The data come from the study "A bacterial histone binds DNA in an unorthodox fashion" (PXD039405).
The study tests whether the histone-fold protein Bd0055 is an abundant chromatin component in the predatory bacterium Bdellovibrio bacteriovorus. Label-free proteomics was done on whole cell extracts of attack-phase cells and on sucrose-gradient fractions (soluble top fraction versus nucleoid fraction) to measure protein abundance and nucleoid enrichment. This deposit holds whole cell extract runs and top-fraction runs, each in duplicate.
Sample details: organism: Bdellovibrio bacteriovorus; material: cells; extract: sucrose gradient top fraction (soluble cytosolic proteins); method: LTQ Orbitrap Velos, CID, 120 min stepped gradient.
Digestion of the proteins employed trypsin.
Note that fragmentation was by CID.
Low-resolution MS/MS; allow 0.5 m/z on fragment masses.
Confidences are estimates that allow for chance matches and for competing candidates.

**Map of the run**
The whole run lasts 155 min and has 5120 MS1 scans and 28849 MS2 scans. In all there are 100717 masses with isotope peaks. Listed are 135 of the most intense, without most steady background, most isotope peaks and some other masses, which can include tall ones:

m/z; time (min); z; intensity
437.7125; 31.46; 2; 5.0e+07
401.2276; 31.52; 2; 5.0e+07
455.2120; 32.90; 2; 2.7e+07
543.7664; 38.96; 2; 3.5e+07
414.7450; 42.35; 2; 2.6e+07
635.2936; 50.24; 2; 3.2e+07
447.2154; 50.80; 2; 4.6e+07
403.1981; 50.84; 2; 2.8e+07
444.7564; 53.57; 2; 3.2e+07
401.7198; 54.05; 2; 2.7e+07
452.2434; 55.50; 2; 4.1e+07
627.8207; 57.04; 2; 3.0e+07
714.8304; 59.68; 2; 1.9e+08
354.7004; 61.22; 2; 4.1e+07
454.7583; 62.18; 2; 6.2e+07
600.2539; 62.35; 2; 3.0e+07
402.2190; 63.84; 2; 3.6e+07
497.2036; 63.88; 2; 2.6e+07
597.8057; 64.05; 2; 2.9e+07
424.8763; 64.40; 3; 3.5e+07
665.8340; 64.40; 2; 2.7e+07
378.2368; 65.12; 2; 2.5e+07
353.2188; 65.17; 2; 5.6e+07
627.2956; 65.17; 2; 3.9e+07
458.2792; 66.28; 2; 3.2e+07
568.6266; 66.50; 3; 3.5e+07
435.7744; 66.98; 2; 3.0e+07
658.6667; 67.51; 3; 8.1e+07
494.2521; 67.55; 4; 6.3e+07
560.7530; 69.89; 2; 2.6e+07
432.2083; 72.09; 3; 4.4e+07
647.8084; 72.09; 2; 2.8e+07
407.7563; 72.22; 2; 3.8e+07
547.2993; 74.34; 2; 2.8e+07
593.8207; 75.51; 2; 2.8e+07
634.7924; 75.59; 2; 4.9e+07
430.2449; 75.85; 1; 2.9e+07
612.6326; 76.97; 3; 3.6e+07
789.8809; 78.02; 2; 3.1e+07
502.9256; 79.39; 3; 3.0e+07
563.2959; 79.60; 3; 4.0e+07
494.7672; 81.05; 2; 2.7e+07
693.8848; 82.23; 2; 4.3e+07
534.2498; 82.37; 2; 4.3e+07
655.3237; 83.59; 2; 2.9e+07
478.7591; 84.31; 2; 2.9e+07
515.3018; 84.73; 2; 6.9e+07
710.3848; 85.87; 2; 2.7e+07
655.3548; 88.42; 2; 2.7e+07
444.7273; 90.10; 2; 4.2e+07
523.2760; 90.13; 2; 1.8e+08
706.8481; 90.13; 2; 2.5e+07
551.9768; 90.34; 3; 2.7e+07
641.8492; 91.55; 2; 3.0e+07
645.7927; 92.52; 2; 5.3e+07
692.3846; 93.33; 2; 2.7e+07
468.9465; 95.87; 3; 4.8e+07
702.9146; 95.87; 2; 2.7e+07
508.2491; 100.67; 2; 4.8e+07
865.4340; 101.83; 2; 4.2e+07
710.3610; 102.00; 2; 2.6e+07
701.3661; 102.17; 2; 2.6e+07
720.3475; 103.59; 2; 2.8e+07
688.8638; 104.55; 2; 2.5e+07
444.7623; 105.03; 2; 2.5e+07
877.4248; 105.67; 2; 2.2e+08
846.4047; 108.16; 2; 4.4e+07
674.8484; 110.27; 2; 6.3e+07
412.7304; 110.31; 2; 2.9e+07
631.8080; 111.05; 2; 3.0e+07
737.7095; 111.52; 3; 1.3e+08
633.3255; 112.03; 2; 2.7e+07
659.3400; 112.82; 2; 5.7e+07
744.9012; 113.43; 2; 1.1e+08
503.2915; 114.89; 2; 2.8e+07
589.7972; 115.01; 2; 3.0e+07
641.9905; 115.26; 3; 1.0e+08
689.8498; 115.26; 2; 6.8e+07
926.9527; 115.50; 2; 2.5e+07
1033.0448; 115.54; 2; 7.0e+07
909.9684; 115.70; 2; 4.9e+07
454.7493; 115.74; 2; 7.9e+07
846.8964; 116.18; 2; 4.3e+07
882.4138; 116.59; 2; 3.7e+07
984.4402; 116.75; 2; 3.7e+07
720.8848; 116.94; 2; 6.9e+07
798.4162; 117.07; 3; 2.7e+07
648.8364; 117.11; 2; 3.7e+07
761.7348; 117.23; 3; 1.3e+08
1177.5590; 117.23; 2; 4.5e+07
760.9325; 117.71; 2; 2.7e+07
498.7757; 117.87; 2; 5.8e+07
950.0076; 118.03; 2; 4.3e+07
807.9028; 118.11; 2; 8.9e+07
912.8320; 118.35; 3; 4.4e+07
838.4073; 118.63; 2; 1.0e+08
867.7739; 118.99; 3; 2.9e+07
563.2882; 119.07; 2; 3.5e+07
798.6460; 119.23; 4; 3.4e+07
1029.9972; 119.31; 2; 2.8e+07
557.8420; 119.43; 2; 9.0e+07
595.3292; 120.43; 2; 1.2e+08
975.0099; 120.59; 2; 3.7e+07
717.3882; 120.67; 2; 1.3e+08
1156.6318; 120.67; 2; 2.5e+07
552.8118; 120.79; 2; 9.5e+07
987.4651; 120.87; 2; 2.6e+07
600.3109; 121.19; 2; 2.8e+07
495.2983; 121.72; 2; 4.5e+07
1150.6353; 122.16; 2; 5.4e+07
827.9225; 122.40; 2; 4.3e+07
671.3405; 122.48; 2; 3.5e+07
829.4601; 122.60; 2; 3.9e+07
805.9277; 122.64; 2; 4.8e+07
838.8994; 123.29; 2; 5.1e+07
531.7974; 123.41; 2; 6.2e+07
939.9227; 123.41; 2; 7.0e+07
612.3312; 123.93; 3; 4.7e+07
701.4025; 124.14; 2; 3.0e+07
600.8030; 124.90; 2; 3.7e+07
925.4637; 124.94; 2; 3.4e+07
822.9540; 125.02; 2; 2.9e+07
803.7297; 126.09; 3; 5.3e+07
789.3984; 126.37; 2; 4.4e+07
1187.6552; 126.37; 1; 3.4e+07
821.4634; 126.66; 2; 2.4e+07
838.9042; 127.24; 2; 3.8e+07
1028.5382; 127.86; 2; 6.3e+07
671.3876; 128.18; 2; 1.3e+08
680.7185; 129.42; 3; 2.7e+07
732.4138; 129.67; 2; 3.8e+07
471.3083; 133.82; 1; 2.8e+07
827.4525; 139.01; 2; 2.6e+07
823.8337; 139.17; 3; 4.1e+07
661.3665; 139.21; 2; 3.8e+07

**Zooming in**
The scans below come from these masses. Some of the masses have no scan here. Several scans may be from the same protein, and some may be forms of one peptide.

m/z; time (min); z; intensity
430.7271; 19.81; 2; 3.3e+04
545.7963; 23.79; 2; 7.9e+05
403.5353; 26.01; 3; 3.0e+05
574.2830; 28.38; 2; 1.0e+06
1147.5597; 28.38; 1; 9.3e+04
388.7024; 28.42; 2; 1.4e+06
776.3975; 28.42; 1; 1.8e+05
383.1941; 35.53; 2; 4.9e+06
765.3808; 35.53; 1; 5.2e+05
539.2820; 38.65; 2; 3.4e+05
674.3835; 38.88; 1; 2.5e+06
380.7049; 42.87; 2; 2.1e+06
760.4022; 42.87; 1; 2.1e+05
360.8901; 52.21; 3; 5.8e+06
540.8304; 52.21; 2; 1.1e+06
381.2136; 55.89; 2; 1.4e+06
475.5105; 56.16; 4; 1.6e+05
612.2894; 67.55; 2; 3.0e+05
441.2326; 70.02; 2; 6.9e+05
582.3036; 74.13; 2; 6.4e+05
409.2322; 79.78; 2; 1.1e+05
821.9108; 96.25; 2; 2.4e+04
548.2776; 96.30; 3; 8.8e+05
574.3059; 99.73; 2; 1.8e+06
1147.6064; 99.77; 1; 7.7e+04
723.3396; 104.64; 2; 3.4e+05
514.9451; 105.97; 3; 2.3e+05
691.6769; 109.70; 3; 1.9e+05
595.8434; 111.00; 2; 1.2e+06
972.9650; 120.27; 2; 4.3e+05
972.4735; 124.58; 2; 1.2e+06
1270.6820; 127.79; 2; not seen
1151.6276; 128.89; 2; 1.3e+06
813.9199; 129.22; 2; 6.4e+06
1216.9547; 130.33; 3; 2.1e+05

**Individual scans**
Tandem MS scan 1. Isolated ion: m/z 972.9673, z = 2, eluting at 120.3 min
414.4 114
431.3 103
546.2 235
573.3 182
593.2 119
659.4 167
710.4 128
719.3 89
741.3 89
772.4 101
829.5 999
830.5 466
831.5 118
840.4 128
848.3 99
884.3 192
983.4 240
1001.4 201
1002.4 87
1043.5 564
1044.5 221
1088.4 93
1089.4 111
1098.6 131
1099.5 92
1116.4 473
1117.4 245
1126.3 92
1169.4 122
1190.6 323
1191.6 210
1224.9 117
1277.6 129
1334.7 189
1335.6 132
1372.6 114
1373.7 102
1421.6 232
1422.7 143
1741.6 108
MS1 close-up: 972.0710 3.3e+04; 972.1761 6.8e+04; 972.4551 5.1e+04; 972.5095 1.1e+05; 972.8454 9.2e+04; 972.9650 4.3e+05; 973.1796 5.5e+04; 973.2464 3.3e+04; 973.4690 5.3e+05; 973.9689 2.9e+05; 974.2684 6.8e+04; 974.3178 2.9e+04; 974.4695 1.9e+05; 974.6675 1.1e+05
Ions assigned: y4 (431.3), y5 (546.2), y6 (659.4), y7 (772.4), y8 (829.5), y10 (1043.5), y11 (1190.6), y12 (1277.6), y13 (1334.7), y14 (1421.6), b10 (1001.4), b11 (1116.4), b17 (1741.6), b6-H2O (593.2), b9-H2O (884.3), b10-H2O (983.4), a11 (1088.4), y8 M+1 (830.5), b10 M+1 (1002.4), y10 M+1 (1044.5), b11 M+1 (1117.4), y11 M+1 (1191.6), y13 M+1 (1335.6), y14 M+1 (1422.7)
Best match: YGTSDSGSFVN(+0.98)GLLDQVGK
Assignment confidence: 99%
From: Transcription antitermination protein NusB (nusB, Q6MNX9)

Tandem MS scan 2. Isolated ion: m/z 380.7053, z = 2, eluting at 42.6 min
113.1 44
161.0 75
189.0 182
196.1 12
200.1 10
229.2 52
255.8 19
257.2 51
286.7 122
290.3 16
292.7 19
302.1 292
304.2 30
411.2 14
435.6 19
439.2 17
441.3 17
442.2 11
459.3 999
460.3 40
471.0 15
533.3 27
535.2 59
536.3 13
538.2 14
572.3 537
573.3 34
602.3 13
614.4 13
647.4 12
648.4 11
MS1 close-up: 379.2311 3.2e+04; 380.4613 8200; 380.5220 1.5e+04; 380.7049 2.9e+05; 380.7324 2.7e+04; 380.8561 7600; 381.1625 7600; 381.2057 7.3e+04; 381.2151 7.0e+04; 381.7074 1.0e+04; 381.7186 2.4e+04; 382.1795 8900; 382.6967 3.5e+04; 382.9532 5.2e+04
Ions assigned: y4 (459.3), y5 (572.3), y5++ (286.7), b2 (189.0), b3 (302.1), a2 (161.0), y4 M+1 (460.3), y5 M+1 (573.3)
Best match: GMLPTNK
Assignment confidence: 98%
From: Large ribosomal subunit protein uL13 (rplM, Q6MQH5)

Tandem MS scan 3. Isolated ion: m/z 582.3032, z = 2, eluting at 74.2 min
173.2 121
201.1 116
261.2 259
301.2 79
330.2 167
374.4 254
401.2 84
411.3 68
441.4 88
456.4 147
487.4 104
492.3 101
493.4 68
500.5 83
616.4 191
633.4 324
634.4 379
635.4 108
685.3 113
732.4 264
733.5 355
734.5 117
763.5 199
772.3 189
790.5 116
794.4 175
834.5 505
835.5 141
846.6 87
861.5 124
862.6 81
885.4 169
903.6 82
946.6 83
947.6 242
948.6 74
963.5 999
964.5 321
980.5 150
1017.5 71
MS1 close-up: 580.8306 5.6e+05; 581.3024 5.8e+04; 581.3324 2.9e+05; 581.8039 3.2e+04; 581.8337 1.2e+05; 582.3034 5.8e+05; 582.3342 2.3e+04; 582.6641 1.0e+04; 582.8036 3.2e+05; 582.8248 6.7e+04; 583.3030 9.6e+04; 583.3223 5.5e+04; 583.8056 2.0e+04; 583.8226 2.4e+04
Ions assigned: y2 (261.2), y3 (374.4), y4 (487.4), y5 (616.4), y6 (763.5), y7 (834.5), y8 (963.5), b2 (201.1), b3 (330.2), b4 (401.2), b7 (790.5), b8 (903.6), b9 (1017.5), y8-NH3 (946.6), b7-H2O (772.3), b8-H2O (885.4), a2 (173.2), y7 M+1 (835.5), y8 M+1 (964.5)
Best match: SIEAM(+15.99)ELINK
Assignment confidence: 99%
From: Methyl-accepting chemotaxis protein (mcpA, Q6MJE7)

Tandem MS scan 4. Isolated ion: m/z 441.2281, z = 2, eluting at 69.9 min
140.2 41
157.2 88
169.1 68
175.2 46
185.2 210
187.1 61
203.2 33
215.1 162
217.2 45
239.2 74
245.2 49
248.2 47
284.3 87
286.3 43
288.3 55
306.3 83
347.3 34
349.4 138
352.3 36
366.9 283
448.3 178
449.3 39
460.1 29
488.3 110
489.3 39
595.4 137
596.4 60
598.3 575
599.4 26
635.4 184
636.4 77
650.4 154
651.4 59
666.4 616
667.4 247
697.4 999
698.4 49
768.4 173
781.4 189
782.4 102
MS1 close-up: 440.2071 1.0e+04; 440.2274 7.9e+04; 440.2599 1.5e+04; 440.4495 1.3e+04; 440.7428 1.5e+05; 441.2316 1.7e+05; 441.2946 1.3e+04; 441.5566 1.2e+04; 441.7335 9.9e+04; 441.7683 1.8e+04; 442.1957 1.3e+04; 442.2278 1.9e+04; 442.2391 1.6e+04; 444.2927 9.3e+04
Ions assigned: y1 (175.2), y2 (306.3), y4 (598.3), y5 (697.4), y5++ (349.4), y6 (768.4), b2 (185.2), b3 (284.3), y2-H2O (288.3), a2 or y1-H2O (157.2), y4 M+1 (599.4), y5 M+1 (698.4)
Best match: IAVYEMR
Assignment confidence: 90%
From: Transcription antitermination protein NusB (nusB, Q6MNX9)

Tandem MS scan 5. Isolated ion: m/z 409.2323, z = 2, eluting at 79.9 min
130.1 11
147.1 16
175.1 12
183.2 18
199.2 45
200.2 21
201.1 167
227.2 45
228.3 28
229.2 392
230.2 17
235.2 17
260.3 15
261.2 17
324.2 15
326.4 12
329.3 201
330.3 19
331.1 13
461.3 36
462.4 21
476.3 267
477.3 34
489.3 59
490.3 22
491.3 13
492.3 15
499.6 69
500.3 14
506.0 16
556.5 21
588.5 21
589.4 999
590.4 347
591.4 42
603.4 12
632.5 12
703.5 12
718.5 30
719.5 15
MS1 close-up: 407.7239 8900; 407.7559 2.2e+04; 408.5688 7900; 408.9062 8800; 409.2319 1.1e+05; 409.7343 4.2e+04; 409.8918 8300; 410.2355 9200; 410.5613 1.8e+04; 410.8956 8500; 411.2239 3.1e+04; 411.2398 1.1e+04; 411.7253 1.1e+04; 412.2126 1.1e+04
Ions assigned: y3 (329.3), y4 (476.3), y5 (589.4), y6 (718.5), b2 (229.2), b4 (489.3), a2 (201.1), a4 (461.3), y4 M+1 (477.3), b4 M+1 (490.3), y5 M+1 (590.4), y6 M+1 (719.5)
Best match: VELFPGR
Assignment confidence: 98%
From: Metallo-beta-lactamase superfamily protein (Bd2387, Q6MKK1)

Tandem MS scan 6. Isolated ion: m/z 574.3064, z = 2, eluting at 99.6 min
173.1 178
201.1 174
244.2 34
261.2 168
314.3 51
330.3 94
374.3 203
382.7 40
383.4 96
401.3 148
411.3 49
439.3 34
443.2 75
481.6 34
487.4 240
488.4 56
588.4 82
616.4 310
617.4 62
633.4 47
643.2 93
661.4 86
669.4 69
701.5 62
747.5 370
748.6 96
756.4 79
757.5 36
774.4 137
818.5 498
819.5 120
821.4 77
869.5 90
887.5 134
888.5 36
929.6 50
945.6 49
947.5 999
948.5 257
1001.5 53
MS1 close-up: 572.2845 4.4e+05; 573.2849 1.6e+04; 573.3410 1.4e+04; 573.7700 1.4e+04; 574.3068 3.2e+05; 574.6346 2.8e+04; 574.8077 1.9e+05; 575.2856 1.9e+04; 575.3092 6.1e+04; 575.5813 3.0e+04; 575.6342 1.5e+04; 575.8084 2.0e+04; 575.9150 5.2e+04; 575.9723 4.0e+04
Relative to scan 3, the neutral mass is about 15.99 Da lighter. The peaks in common include scan 3's b2, b3, b4, y2, y3, y4 and y5. Moved by the same mass: scan 3's b7 to 774.4, b8 to 887.5, b9 to 1001.5, y6 to 747.5, y7 to 818.5.
Ions assigned: y2 (261.2), y3 (374.3), y4 (487.4), y5 (616.4), y6 (747.5), y7 (818.5), y8 (947.5), b2 (201.1), b3 (330.3), b4 (401.3), b6 (661.4), b7 (774.4), b8 (887.5), b9 (1001.5), y2-NH3 (244.2), y8-H2O (929.6), b4-H2O (383.4), b7-H2O (756.4), b8-H2O (869.5), a2 (173.1), a6 (633.4), y4 M+1 (488.4), y5 M+1 (617.4), y6 M+1 (748.6), b7-H2O M+1 (757.5), y7 M+1 (819.5), b8 M+1 (888.5), y8 M+1 (948.5)
Best match: SIEAMELINK
Assignment confidence: 99%
From: Methyl-accepting chemotaxis protein (mcpA, Q6MJE7)

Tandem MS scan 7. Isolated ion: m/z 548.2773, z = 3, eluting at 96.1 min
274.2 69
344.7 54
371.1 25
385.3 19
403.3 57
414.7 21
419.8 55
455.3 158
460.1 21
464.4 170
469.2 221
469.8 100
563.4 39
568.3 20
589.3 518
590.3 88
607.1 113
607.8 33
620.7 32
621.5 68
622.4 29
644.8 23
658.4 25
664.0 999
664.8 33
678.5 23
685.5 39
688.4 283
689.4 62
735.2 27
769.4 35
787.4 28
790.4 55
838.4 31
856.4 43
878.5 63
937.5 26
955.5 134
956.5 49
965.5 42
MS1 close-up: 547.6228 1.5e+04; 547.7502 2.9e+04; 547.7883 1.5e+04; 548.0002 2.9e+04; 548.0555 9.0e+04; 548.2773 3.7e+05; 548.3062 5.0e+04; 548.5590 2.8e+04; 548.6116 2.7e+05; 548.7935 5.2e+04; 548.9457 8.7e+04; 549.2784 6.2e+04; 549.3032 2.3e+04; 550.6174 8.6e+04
Ions assigned: y2 (274.2), y3 (403.3), y5 (589.3), y6 (688.4), y6++ (344.7), y7 (787.4), b9 (856.4), b10 (955.5), b12++ (563.4), b9-H2O (838.4), b10-H2O (937.5), b10-H2O++ (469.2), y5 M+1 (590.3), y6 M+1 (689.4), b10 M+1 (956.5)
Best match: AGEHGLGFSVVADEVR
Assignment confidence: 99%
From: Methyl-accepting chemotaxis protein (mcpA, Q6MJE7)

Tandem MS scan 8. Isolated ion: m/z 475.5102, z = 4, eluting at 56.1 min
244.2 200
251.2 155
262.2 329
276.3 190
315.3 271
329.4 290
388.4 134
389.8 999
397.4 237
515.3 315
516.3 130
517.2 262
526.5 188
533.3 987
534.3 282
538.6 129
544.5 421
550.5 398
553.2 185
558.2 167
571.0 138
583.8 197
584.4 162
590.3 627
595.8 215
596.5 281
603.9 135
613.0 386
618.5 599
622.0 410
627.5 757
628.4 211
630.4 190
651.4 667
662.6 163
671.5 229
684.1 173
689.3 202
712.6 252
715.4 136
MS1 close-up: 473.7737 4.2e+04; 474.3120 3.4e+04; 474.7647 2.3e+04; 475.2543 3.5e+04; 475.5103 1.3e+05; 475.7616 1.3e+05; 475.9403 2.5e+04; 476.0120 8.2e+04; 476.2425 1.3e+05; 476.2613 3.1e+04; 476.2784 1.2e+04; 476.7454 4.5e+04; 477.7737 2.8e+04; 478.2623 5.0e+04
Ions assigned: y2 (276.3), y5 (533.3), y12++ (622.0), y13++ (671.5), y16+++ (550.5), b2 (251.2), b5 (558.2), b6++ (329.4), b10++ (526.5), b11++ (583.8), b11+++ (389.8), b12++ (627.5), b13++ (684.1), b14++ (712.6), y7-H2O (715.4), b12-H2O++ (618.5), y5 M+1 (534.3)
Best match: IHGHLVTGHVDSLGTVTR
Assignment confidence: 98%
From: Riboflavin synthase (ribB, Q6MIV7)

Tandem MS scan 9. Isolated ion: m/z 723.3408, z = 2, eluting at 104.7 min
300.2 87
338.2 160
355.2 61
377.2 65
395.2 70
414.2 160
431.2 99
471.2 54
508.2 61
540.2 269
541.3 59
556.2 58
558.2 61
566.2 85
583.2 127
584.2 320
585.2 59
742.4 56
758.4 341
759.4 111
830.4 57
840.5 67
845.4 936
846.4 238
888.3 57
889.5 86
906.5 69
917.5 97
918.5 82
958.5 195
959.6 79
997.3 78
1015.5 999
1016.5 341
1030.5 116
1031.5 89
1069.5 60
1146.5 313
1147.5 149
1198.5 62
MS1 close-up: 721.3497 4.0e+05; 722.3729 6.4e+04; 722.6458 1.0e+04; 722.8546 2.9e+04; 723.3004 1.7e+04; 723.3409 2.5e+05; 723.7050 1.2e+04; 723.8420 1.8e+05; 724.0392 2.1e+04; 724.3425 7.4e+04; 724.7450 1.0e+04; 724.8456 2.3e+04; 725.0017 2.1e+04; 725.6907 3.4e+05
Ions assigned: y3 (377.2), y4 (540.2), y6 (758.4), y7 (845.4), y8 (958.5), y9 (1015.5), y9++ (508.2), y10 (1146.5), b4 (300.2), b5 (431.2), b9 (759.4), b10 (906.5), b11 (1069.5), b12 (1198.5), b5-NH3 (414.2), b6-NH3 (471.2), b7-H2O (583.2), b7-NH3 (584.2), b9-NH3 (742.4), b10-H2O (888.3), b10-NH3 (889.5), y4 M+1 (541.3), b7-NH3 M+1 (585.2), y7 M+1 (846.4), y8 M+1 (959.6), y9 M+1 (1016.5), y10 M+1 (1147.5)
Best match: GGNAMGLSAFYETK
Assignment confidence: 99%
From: Uncharacterized protein (Bd0674, Q6MQ13)

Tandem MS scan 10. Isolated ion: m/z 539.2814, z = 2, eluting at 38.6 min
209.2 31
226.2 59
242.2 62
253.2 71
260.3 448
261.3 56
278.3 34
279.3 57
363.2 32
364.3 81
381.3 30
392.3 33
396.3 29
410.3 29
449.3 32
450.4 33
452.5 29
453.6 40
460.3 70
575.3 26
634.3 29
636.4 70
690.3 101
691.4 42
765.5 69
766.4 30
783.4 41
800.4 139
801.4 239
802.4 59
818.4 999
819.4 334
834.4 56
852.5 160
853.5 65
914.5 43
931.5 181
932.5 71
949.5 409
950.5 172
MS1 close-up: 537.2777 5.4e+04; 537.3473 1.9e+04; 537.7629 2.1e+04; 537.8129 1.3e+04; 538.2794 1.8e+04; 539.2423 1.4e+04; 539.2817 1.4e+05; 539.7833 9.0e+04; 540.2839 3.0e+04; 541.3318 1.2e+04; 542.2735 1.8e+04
Ions assigned: y2 (260.3), y5 (636.4), y6 (765.5), y7 (852.5), y8 (949.5), b2 (226.2), b7 (818.4), b8 (931.5), y2-H2O (242.2), y7-H2O (834.4), b2-NH3 (209.2), b7-H2O (800.4), b7-NH3 (801.4), b8-NH3 (914.5), y6 M+1 (766.4), b7-NH3 M+1 (802.4), b7 M+1 (819.4), y7 M+1 (853.5), y8 M+1 (950.5)
Best match: KPSEFNDIK
Assignment confidence: 99%
From: Riboflavin synthase (ribB, Q6MIV7)

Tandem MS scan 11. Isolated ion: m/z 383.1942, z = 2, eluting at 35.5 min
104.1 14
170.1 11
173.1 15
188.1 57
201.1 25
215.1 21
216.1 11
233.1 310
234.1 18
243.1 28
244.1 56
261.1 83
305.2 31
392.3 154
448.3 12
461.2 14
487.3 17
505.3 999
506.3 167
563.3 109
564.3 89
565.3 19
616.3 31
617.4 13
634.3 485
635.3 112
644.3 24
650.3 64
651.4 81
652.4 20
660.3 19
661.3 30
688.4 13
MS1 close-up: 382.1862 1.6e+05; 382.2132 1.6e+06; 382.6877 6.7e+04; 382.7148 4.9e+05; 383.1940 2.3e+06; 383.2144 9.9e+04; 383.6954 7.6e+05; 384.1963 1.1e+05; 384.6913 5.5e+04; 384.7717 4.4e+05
Ions assigned: y3 (305.2), y4 (392.3), y5 (505.3), y6 (634.3), b2 (261.1), b4 (461.2), y6-H2O (616.3), b2-H2O (243.1), a2 (233.1), y5 M+1 (506.3), y6 M+1 (635.3)
Best match: MELSGTK
Assignment confidence: 99%
From: Large ribosomal subunit protein uL13 (rplM, Q6MQH5)

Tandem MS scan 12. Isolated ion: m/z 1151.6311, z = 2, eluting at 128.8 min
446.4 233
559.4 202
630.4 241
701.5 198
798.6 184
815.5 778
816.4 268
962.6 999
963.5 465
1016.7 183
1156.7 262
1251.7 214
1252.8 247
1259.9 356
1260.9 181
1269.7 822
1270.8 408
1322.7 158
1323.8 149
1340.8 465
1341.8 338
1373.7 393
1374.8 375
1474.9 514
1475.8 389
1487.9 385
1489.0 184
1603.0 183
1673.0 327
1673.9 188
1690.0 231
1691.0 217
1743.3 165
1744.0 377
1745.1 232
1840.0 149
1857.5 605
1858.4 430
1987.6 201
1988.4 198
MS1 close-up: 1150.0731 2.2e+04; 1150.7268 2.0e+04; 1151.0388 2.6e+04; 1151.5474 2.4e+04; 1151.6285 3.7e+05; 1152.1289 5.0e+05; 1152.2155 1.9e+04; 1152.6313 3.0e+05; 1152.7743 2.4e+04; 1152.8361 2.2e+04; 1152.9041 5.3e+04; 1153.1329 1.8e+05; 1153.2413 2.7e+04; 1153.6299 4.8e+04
Ions assigned: y4 (446.4), y5 (559.4), y6 (630.4), y7 (701.5), y8 (815.5), y9 (962.6), y12 (1259.9), y13 (1373.7), y14 (1474.9), y15 (1603.0), y16 (1690.0), b11 (1156.7), b12 (1269.7), b13 (1340.8), b14 (1487.9), b16 (1673.0), b17 (1744.0), y10-NH3 (1016.7), b12-H2O (1251.7), b12-NH3 (1252.8), b13-H2O (1322.7), b18-NH3 (1840.0), y8 M+1 (816.4), y9 M+1 (963.5), y12 M+1 (1260.9), b12 M+1 (1270.8), b13-H2O M+1 (1323.8), b13 M+1 (1341.8), y13 M+1 (1374.8), y14 M+1 (1475.8), b14 M+1 (1489.0), b16 M+1 (1673.9), y16 M+1 (1691.0), b17 M+1 (1745.1)
Best match: VISEIASQTNLLAFNAAIEAAR
Assignment confidence: 99%
From: Methyl-accepting chemotaxis protein (mcpA, Q6MJE7)

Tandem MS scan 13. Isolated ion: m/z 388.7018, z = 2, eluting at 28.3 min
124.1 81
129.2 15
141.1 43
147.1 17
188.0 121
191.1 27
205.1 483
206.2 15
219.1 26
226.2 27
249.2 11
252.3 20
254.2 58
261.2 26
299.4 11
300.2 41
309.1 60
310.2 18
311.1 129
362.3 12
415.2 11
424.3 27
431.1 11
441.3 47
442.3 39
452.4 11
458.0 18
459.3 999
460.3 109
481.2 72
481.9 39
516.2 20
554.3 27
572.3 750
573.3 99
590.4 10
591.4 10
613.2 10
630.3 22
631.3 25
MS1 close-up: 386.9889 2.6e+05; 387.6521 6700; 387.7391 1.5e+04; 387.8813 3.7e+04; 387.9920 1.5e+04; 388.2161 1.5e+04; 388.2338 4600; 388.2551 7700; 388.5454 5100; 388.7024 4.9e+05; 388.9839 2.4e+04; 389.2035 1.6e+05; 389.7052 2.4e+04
Against scan 2, this peptide measures about 15.99 Da heavier. Shared peaks include scan 2's y4 and y5. Shifted by that mass: that scan's b2 to 205.1.
Ions assigned: y2 (261.2), y4 (459.3), y5 (572.3), b2 (205.1), b4 (415.2), b6 (630.3), y4-H2O (441.3), y5-H2O (554.3), b2-NH3 (188.0), b3-H2O (300.2), y4 M+1 (460.3), y5 M+1 (573.3)
Best match: GM(+15.99)LPTNK
Assignment confidence: 99%
From: Large ribosomal subunit protein uL13 (rplM, Q6MQH5)

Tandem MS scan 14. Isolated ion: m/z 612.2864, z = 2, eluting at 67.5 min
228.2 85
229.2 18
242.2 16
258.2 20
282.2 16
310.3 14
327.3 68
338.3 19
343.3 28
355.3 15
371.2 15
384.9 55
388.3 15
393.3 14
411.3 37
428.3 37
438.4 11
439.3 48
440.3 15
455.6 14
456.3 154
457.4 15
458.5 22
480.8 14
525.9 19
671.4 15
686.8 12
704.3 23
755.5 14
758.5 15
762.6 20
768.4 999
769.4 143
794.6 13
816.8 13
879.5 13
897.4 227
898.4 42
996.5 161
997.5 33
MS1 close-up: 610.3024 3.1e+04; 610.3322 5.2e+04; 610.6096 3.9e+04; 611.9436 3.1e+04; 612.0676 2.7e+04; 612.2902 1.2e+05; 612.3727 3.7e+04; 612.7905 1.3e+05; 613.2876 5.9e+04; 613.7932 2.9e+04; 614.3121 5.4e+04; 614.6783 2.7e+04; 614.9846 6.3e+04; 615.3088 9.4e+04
Ions assigned: y3 (393.3), y6 (768.4), y6++ (384.9), y7 (897.4), y8 (996.5), b2 (228.2), b3 (327.3), b4 (456.3), b4-NH3 (439.3), a4 (428.3), b4-NH3 M+1 (440.3), b4 M+1 (457.4), y6 M+1 (769.4), y7 M+1 (898.4), y8 M+1 (997.5)
Best match: INVEPDYM(+15.99)AR
Assignment confidence: 90%
From: Riboflavin synthase (ribB, Q6MIV7)

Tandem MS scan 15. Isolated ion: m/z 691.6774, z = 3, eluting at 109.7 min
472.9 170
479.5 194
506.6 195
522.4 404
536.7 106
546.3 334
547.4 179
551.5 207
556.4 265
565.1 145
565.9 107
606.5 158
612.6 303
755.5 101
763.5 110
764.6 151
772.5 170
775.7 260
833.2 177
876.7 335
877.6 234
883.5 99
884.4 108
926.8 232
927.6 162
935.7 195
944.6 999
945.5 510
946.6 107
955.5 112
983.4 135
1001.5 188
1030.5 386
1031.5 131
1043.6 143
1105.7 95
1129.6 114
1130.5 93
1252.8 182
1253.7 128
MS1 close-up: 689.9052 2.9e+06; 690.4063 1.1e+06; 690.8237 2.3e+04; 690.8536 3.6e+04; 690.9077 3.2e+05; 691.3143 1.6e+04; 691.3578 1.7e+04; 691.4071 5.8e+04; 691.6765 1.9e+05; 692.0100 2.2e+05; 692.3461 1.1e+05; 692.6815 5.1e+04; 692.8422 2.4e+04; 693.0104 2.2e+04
Relative to scan 1, the neutral mass is about 128.09 Da heavier. Shared peaks include that scan's y5, y7 and y10. Moved by the same mass: scan 1's b10 to 1129.6 (b11 here).
Ions assigned: y5 (546.3), y7 (772.5), y9 (944.6), y9++ (472.9), y10 (1043.6), y10++ (522.4), b9 (883.5), b10 (1030.5), b11 (1129.6), b15++ (764.6), b18++ (935.7), b11-H2O++ (556.4), b15-H2O++ or y7-NH3 (755.5), y9 M+1 (945.5), b10 M+1 (1031.5), b11 M+1 (1130.5)
Best match: KYGTSDSGSFVN(+0.98)GLLDQVGK
Assignment confidence: 85%
From: Transcription antitermination protein NusB (nusB, Q6MNX9)

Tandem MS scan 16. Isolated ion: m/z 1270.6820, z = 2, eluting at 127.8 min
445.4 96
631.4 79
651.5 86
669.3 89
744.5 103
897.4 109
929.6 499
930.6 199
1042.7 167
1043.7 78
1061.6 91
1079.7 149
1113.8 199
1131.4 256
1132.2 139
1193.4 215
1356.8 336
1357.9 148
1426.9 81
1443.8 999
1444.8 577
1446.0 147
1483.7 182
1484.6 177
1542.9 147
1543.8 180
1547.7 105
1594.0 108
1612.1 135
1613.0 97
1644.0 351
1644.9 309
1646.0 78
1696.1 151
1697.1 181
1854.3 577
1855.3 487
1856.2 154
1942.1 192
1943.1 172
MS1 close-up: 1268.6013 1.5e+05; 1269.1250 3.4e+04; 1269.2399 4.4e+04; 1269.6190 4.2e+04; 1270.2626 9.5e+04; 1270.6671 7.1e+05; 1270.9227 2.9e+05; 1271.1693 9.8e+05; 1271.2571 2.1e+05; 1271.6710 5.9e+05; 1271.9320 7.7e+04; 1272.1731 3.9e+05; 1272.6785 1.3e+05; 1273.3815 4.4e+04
Ions assigned: y4 (445.4), y6 (631.4), y7 (744.5), y9 (929.6), y10 (1042.7), y11 (1113.8), y14 (1356.8), y15 (1443.8), y16 (1542.9), y17 (1644.0), y19 (1854.3), b10 (897.4), b18 (1612.1), y15-NH3 (1426.9), b8-H2O (669.3), b12-H2O (1079.7), b18-H2O (1594.0), y9 M+1 (930.6), y10 M+1 (1043.7), y14 M+1 (1357.9), y15 M+1 (1444.8), b18 M+1 (1613.0), y17 M+1 (1644.9), y19 M+1 (1855.3)
Best match: AAAGDLTSPITVSGADAIGQLADGIQK
Assignment confidence: 90%
From: Methyl-accepting chemotaxis protein (mcpA, Q6MJE7)

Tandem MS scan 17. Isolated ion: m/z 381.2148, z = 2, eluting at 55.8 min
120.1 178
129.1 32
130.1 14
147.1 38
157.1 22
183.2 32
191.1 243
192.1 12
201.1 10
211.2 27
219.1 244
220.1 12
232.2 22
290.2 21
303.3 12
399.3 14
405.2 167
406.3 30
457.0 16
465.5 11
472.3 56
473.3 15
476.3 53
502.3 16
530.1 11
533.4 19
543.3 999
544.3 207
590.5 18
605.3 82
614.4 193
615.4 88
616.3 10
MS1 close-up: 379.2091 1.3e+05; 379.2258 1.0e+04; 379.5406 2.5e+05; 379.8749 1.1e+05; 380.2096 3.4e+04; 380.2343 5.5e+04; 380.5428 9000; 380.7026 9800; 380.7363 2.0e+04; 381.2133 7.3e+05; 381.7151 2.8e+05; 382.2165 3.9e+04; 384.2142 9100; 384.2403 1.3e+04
Ions assigned: y1 (147.1), y4 (472.3), y5 (543.3), y6 (614.4), b2 (219.1), b3 (290.2), b4 (405.2), b5 (502.3), b6 (615.4), y1-H2O (129.1), a2 (191.1), b4 M+1 (406.3), y4 M+1 (473.3), y5 M+1 (544.3), b6 M+1 (616.3)
Best match: FAADPIK
Assignment confidence: 99%
From: Transcription antitermination protein NusB (nusB, Q6MNX9)

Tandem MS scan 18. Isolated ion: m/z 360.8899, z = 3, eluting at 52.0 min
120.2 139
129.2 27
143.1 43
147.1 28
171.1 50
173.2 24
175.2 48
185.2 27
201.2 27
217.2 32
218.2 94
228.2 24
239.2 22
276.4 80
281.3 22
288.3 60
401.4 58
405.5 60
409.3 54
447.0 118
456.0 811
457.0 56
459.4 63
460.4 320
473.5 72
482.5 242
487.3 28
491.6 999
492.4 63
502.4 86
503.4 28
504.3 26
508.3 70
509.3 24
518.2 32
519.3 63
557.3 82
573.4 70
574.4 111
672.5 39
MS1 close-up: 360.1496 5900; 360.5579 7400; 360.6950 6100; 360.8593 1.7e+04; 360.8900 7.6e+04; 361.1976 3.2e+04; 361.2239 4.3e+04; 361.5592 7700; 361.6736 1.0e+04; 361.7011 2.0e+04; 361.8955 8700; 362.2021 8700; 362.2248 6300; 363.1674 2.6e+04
Ions assigned: y1 (175.2), y2 (288.3), y3 (401.4), y3++ (201.2), y4 (502.4), y5 (573.4), y6 (672.5), y8++ (456.0), y9++ (491.6), b2 (171.1), b4 (409.3), b5 (508.3), y8-H2O++ (447.0), y9-H2O++ (482.5), a2 (143.1), y4 M+1 (503.4), b5 M+1 (509.3)
Best match: VATHVATILR
Assignment confidence: 99%
From: Large ribosomal subunit protein uL13 (rplM, Q6MQH5)

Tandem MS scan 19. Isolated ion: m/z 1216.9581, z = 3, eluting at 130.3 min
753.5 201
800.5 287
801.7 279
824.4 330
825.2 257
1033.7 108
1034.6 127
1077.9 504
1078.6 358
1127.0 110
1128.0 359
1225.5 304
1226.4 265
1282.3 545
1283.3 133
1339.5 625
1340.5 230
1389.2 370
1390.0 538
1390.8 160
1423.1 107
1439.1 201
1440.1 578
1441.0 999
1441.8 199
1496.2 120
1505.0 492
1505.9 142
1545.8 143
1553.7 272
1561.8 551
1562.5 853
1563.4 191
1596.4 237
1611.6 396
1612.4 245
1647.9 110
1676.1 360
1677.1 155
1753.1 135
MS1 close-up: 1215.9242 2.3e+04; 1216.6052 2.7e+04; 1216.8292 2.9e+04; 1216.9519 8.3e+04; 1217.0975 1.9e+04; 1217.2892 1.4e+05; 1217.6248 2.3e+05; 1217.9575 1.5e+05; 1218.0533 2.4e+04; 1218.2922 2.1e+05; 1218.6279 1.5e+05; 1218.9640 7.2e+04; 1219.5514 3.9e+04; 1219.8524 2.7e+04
Ions assigned: y6 (800.5), y13 (1647.9), y13++ (824.4), y17++ (1034.6), y18++ (1077.9), y19++ (1128.0), y21++ (1225.5), y22++ (1282.3), y23++ (1339.5), y24++ (1390.0), y25++ (1440.1), y26++ (1505.0), y27++ (1561.8), y28++ (1611.6), y29++ (1676.1)
Best match: QGLEVNETTNIPVVSFTGDTQ(+0.98)IEFLDSRPWVR
Assignment confidence: 75%
From: Metallo-beta-lactamase superfamily protein (Bd2387, Q6MKK1), if the peptide is right

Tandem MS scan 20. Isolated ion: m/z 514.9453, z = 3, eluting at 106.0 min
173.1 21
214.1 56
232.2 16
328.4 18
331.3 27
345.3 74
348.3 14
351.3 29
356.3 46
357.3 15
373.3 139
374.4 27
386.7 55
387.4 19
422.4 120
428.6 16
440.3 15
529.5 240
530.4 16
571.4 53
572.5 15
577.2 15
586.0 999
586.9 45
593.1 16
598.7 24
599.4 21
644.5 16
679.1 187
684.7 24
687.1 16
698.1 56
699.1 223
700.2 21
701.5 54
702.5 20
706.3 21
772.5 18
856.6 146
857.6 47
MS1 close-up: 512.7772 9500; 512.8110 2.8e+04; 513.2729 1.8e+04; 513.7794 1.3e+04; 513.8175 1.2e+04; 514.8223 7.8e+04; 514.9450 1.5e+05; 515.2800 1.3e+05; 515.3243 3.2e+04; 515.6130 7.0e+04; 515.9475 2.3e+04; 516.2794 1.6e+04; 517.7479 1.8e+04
Ions assigned: y3 (331.3), y6 (701.5), y6++ (351.3), y7 (772.5), y8++ (422.4), y10++ (529.5), y11++ (586.0), y12++ (679.1), b2 (373.3), y2-H2O (214.1), a2 (345.3), b2 M+1 (374.4), y6 M+1 (702.5)
Best match: WWIVDAAGQK(+57.02)VGR
Assignment confidence: 70%
From: Large ribosomal subunit protein uL13 (rplM, Q6MQH5), if the peptide is right

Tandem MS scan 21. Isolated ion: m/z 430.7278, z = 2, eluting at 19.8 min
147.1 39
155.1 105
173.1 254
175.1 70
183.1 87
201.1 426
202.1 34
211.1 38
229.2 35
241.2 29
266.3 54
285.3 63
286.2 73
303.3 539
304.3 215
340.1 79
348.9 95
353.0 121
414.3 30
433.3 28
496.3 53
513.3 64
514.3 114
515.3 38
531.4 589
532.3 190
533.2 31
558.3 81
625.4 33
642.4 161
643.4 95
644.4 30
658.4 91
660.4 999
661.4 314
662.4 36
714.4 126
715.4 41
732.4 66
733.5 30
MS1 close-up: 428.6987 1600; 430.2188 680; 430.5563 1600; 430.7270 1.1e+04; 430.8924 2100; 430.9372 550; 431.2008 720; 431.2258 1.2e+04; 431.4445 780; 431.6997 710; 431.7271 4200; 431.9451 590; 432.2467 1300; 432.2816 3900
Ions assigned: y1 (147.1), y2 (303.3), y4 (531.4), y4++ (266.3), y5 (660.4), b2 (201.1), b5 (558.3), b6 (714.4), y2-H2O (285.3), y2-NH3 (286.2), y3-H2O (414.3), y4-H2O (513.3), y4-NH3 (514.3), y5-H2O (642.4), b2-H2O (183.1), a2 (173.1), y4-NH3 M+1 (515.3), y4 M+1 (532.3), y5 M+1 (661.4), b6 M+1 (715.4)
Best match: AEEVERK
Assignment confidence: 60%
From: Large ribosomal subunit protein uL13 (rplM, Q6MQH5), if the peptide is right

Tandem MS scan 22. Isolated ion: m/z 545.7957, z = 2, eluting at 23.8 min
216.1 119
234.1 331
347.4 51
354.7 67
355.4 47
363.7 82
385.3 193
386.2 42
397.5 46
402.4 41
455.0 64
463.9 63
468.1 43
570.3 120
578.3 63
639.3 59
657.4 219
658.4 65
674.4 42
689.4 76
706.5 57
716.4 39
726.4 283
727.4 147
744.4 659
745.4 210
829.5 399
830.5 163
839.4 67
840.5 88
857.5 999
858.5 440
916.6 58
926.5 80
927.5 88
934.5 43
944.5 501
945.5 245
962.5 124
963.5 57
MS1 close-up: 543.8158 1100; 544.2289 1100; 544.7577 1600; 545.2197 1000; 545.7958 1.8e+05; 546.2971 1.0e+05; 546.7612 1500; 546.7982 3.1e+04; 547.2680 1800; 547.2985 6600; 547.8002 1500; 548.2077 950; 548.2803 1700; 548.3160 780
Ions assigned: y2 (234.1), y3 (347.4), y6 (578.3), y7 (706.5), y9 (934.5), b3 (385.3), b5 (570.3), b6 (657.4), b7 (744.4), b8 (857.5), b9 (944.5), y2-H2O (216.1), y7-NH3 (689.4), b6-H2O (639.3), b7-H2O (726.4), b8-H2O (839.4), b8-NH3 (840.5), b9-H2O (926.5), b9-NH3 (927.5), a7 (716.4), a8 (829.5), b3 M+1 (386.2), b6 M+1 (658.4), b7 M+1 (745.4), b8 M+1 (858.5), b9 M+1 (945.5)
Best match: RVEQGSSISK
Assignment confidence: 99%
From: Methyl-accepting chemotaxis protein (mcpA, Q6MJE7)

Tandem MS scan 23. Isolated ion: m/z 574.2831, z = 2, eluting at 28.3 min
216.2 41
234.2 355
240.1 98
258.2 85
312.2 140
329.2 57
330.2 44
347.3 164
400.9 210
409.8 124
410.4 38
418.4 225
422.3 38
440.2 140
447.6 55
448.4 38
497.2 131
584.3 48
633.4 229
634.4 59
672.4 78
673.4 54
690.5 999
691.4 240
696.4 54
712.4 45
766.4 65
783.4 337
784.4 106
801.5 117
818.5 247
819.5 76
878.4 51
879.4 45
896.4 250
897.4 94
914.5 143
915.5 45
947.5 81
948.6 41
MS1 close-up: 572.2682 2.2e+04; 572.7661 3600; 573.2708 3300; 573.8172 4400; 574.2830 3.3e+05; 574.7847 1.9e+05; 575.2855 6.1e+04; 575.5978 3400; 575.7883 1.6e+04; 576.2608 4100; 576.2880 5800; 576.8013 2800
Ions assigned: y2 (234.2), y3 (347.3), y4 (418.4), y6 (633.4), y7 (690.5), y8 (818.5), y8++ (409.8), y9 (947.5), b8 (801.5), b9 (914.5), y2-H2O (216.2), y3-H2O (329.2), y7-H2O (672.4), y8-H2O++ (400.9), b3-H2O (312.2), b4-H2O (440.2), b5-H2O (497.2), b6-H2O (584.3), b7-H2O (712.4), b8-H2O (783.4), b9-H2O (896.4), y6 M+1 (634.4), y7 M+1 (691.4), y8 M+1 (819.5), b9 M+1 (915.5), y9 M+1 (948.6)
Best match: EAEQGSQAISK
Assignment confidence: 99%
From: Methyl-accepting chemotaxis protein (mcpA, Q6MJE7)

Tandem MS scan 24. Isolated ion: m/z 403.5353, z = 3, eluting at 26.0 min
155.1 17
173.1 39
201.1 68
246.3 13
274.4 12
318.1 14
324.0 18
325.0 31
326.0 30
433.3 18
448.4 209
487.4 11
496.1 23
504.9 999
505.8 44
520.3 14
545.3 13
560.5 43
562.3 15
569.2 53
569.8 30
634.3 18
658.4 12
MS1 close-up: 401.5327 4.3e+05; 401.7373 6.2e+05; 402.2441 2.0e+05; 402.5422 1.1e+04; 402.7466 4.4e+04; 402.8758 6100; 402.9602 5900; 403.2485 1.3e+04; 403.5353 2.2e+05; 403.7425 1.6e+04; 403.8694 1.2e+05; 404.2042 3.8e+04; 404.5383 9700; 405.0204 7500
Ions assigned: y9++ (504.9), y10++ (569.2), b2 (201.1), y10-H2O++ (560.5), a2 (173.1)
Best match: AEMELFAAQAK
Assignment confidence: 35%
From: NAD(P) transhydrogenase subunit alpha (pntA, P07001, Escherichia coli), if the peptide is right

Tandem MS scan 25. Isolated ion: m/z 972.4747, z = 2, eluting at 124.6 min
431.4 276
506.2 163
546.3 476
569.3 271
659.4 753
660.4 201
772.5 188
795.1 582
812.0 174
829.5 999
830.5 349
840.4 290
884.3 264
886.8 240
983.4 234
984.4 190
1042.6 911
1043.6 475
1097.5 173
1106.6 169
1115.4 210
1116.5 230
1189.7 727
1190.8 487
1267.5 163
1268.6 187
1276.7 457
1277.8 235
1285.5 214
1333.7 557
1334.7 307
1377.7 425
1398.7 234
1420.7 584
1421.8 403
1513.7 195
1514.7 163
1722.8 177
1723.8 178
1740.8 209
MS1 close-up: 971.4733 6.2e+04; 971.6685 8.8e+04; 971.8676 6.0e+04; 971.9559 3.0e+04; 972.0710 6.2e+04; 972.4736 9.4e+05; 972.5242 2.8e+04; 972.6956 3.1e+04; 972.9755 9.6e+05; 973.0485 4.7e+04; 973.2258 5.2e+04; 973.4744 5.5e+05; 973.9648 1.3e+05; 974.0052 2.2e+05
Relative to scan 1, this peptide measures about 0.99 Da lighter. The peaks in common include scan 1's y4, y5, y6, y7 and y8.
Ions assigned: y4 (431.4), y5 (546.3), y6 (659.4), y7 (772.5), y8 (829.5), y10 (1042.6), y11 (1189.7), y12 (1276.7), y13 (1333.7), y14 (1420.7), y16++ (812.0), y17 (1723.8), b11 (1115.4), b13 (1285.5), b14 (1398.7), b15 (1513.7), b17 (1740.8), b5-H2O (506.2), b9-H2O (884.3), b10-H2O (983.4), b11-H2O (1097.5), b13-NH3 (1268.6), b17-H2O (1722.8), y6 M+1 (660.4), y8 M+1 (830.5), y10 M+1 (1043.6), y11 M+1 (1190.8), y12 M+1 (1277.8), y13 M+1 (1334.7), y14 M+1 (1421.8), b15 M+1 (1514.7)
Best match: YGTSDSGSFVNGLLDQVGK
Assignment confidence: 99%
From: Transcription antitermination protein NusB (nusB, Q6MNX9)

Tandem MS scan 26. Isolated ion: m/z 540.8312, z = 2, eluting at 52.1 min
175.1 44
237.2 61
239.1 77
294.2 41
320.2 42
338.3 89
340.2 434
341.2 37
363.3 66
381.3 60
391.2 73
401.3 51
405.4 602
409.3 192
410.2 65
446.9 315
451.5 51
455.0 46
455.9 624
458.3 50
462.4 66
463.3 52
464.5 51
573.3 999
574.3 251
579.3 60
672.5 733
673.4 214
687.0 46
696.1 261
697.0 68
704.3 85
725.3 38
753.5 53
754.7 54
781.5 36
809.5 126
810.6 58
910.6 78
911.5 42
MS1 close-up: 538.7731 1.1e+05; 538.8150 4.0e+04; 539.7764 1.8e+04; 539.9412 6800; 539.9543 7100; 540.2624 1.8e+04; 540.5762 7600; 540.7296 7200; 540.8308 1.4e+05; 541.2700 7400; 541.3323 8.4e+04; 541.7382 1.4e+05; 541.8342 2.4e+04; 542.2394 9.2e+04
The same neutral mass as scan 18, in a different charge state and at about the same time. Shared peaks include scan 18's b4, y1, y3, y5, y6 and y8++.
Ions assigned: y1 (175.1), y3 (401.3), y5 (573.3), y6 (672.5), y7 (809.5), y7++ (405.4), y8 (910.6), y8++ (455.9), b4 (409.3), b6 (579.3), y8-H2O++ (446.9), b4-H2O (391.2), a4 (381.3), b4 M+1 (410.2), y5 M+1 (574.3), y6 M+1 (673.4), y7 M+1 (810.6), y8 M+1 (911.5)
Best match: VATHVATILR
Assignment confidence: 99%
From: Large ribosomal subunit protein uL13 (rplM, Q6MQH5)

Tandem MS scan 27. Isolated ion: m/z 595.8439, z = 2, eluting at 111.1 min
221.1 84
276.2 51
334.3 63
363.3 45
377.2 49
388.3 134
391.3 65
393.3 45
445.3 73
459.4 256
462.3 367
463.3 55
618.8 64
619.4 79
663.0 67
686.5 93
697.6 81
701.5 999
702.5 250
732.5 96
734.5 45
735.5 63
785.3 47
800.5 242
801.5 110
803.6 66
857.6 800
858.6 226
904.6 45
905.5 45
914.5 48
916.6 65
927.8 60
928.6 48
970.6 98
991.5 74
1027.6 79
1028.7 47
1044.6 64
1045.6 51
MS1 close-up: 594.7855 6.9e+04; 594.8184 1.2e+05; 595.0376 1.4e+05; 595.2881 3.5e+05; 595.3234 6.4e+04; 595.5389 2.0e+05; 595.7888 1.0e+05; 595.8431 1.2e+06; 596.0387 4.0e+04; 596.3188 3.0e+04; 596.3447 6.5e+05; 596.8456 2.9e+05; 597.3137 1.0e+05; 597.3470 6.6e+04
Ions assigned: y3 (388.3), y4 (459.4), y6 (701.5), y7 (800.5), y8 (857.6), y9 (970.6), b2 (221.1), b3 (334.3), b4 (391.3), b6 (619.4), b7 (732.5), b8 (803.6), b9 (916.6), b10 (1044.6), a4 (363.3), a5 (462.3), y6 M+1 (702.5), y7 M+1 (801.5), y8 M+1 (858.6), b10 M+1 (1045.6)
Best match: YGLGVELALQK
Assignment confidence: 99%
From: Uncharacterized protein (Bd0674, Q6MQ13)

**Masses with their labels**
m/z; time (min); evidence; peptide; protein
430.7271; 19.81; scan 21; AEEVERK (uncertain); rplM, if the peptide is right
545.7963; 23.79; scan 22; RVEQGSSISK; mcpA
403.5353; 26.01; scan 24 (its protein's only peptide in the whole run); AEMELFAAQAK (only a guess); pntA, if the peptide is right (rests on one peptide)
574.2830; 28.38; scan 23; EAEQGSQAISK; mcpA
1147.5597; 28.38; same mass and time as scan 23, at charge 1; EAEQGSQAISK; mcpA
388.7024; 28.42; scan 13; GM(+15.99)LPTNK; rplM
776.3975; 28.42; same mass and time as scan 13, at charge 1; GM(+15.99)LPTNK; rplM
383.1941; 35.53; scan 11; MELSGTK; rplM
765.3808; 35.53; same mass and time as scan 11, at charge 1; MELSGTK; rplM
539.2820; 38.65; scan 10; KPSEFNDIK; ribB
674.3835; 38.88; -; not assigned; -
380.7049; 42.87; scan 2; GMLPTNK; rplM
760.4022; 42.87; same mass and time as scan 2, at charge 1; GMLPTNK; rplM
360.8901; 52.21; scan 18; VATHVATILR; rplM
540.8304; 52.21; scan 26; VATHVATILR; rplM
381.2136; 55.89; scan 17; FAADPIK; nusB
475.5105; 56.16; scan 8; IHGHLVTGHVDSLGTVTR; ribB
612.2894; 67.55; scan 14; INVEPDYM(+15.99)AR; ribB
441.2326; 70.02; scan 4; IAVYEMR; nusB
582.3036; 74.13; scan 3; SIEAM(+15.99)ELINK; mcpA
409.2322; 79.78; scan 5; VELFPGR; Metallo-beta-lactamase superfamily protein (Q6MKK1)
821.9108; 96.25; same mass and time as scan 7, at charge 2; AGEHGLGFSVVADEVR; mcpA
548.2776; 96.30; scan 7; AGEHGLGFSVVADEVR; mcpA
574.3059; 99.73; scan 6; SIEAMELINK; mcpA
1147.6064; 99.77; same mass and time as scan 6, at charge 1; SIEAMELINK; mcpA
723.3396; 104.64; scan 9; GGNAMGLSAFYETK; Uncharacterized protein (Q6MQ13)
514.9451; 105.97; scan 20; WWIVDAAGQK(+57.02)VGR (uncertain); rplM, if the peptide is right
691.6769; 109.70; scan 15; KYGTSDSGSFVN(+0.98)GLLDQVGK; nusB
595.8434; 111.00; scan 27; YGLGVELALQK; Uncharacterized protein (Q6MQ13)
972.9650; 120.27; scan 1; YGTSDSGSFVN(+0.98)GLLDQVGK; nusB
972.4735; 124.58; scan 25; YGTSDSGSFVNGLLDQVGK; nusB
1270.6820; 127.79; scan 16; AAAGDLTSPITVSGADAIGQLADGIQK; mcpA
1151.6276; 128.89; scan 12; VISEIASQTNLLAFNAAIEAAR; mcpA
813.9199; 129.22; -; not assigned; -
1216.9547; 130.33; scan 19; QGLEVNETTNIPVVSFTGDTQ(+0.98)IEFLDSRPWVR (uncertain); Metallo-beta-lactamase superfamily protein (Q6MKK1), if the peptide is right

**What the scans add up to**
- Scans 1, 4, 15, 17 and 25: 4 peptides of Transcription antitermination protein NusB (nusB, Q6MNX9). These scans cover residues 87-100 and 114-133 of its 135 residues.
- Scans 2, 11, 13, 18 and 26: 3 peptides of Large ribosomal subunit protein uL13 (rplM, Q6MQH5). These scans cover residues 28-37, 62-68 and 107-113 of its 146 residues. Scans 20 and 21 may belong here too.
- Scans 3, 6, 7, 12, 16, 22 and 23: 6 peptides of Methyl-accepting chemotaxis protein (mcpA, Q6MJE7). These scans cover residues 431-457, 535-555, 566-603 and 626-635 of its 716 residues.
- Scans 8, 10 and 14: 3 peptides of Riboflavin synthase (ribB, Q6MIV7). These scans cover residues 28-36, 94-111 and 179-188 of its 199 residues.
- Scans 9 and 27: 2 peptides of Uncharacterized protein (Bd0674, Q6MQ13). These scans cover residues 119-129 and 187-200 of its 277 residues.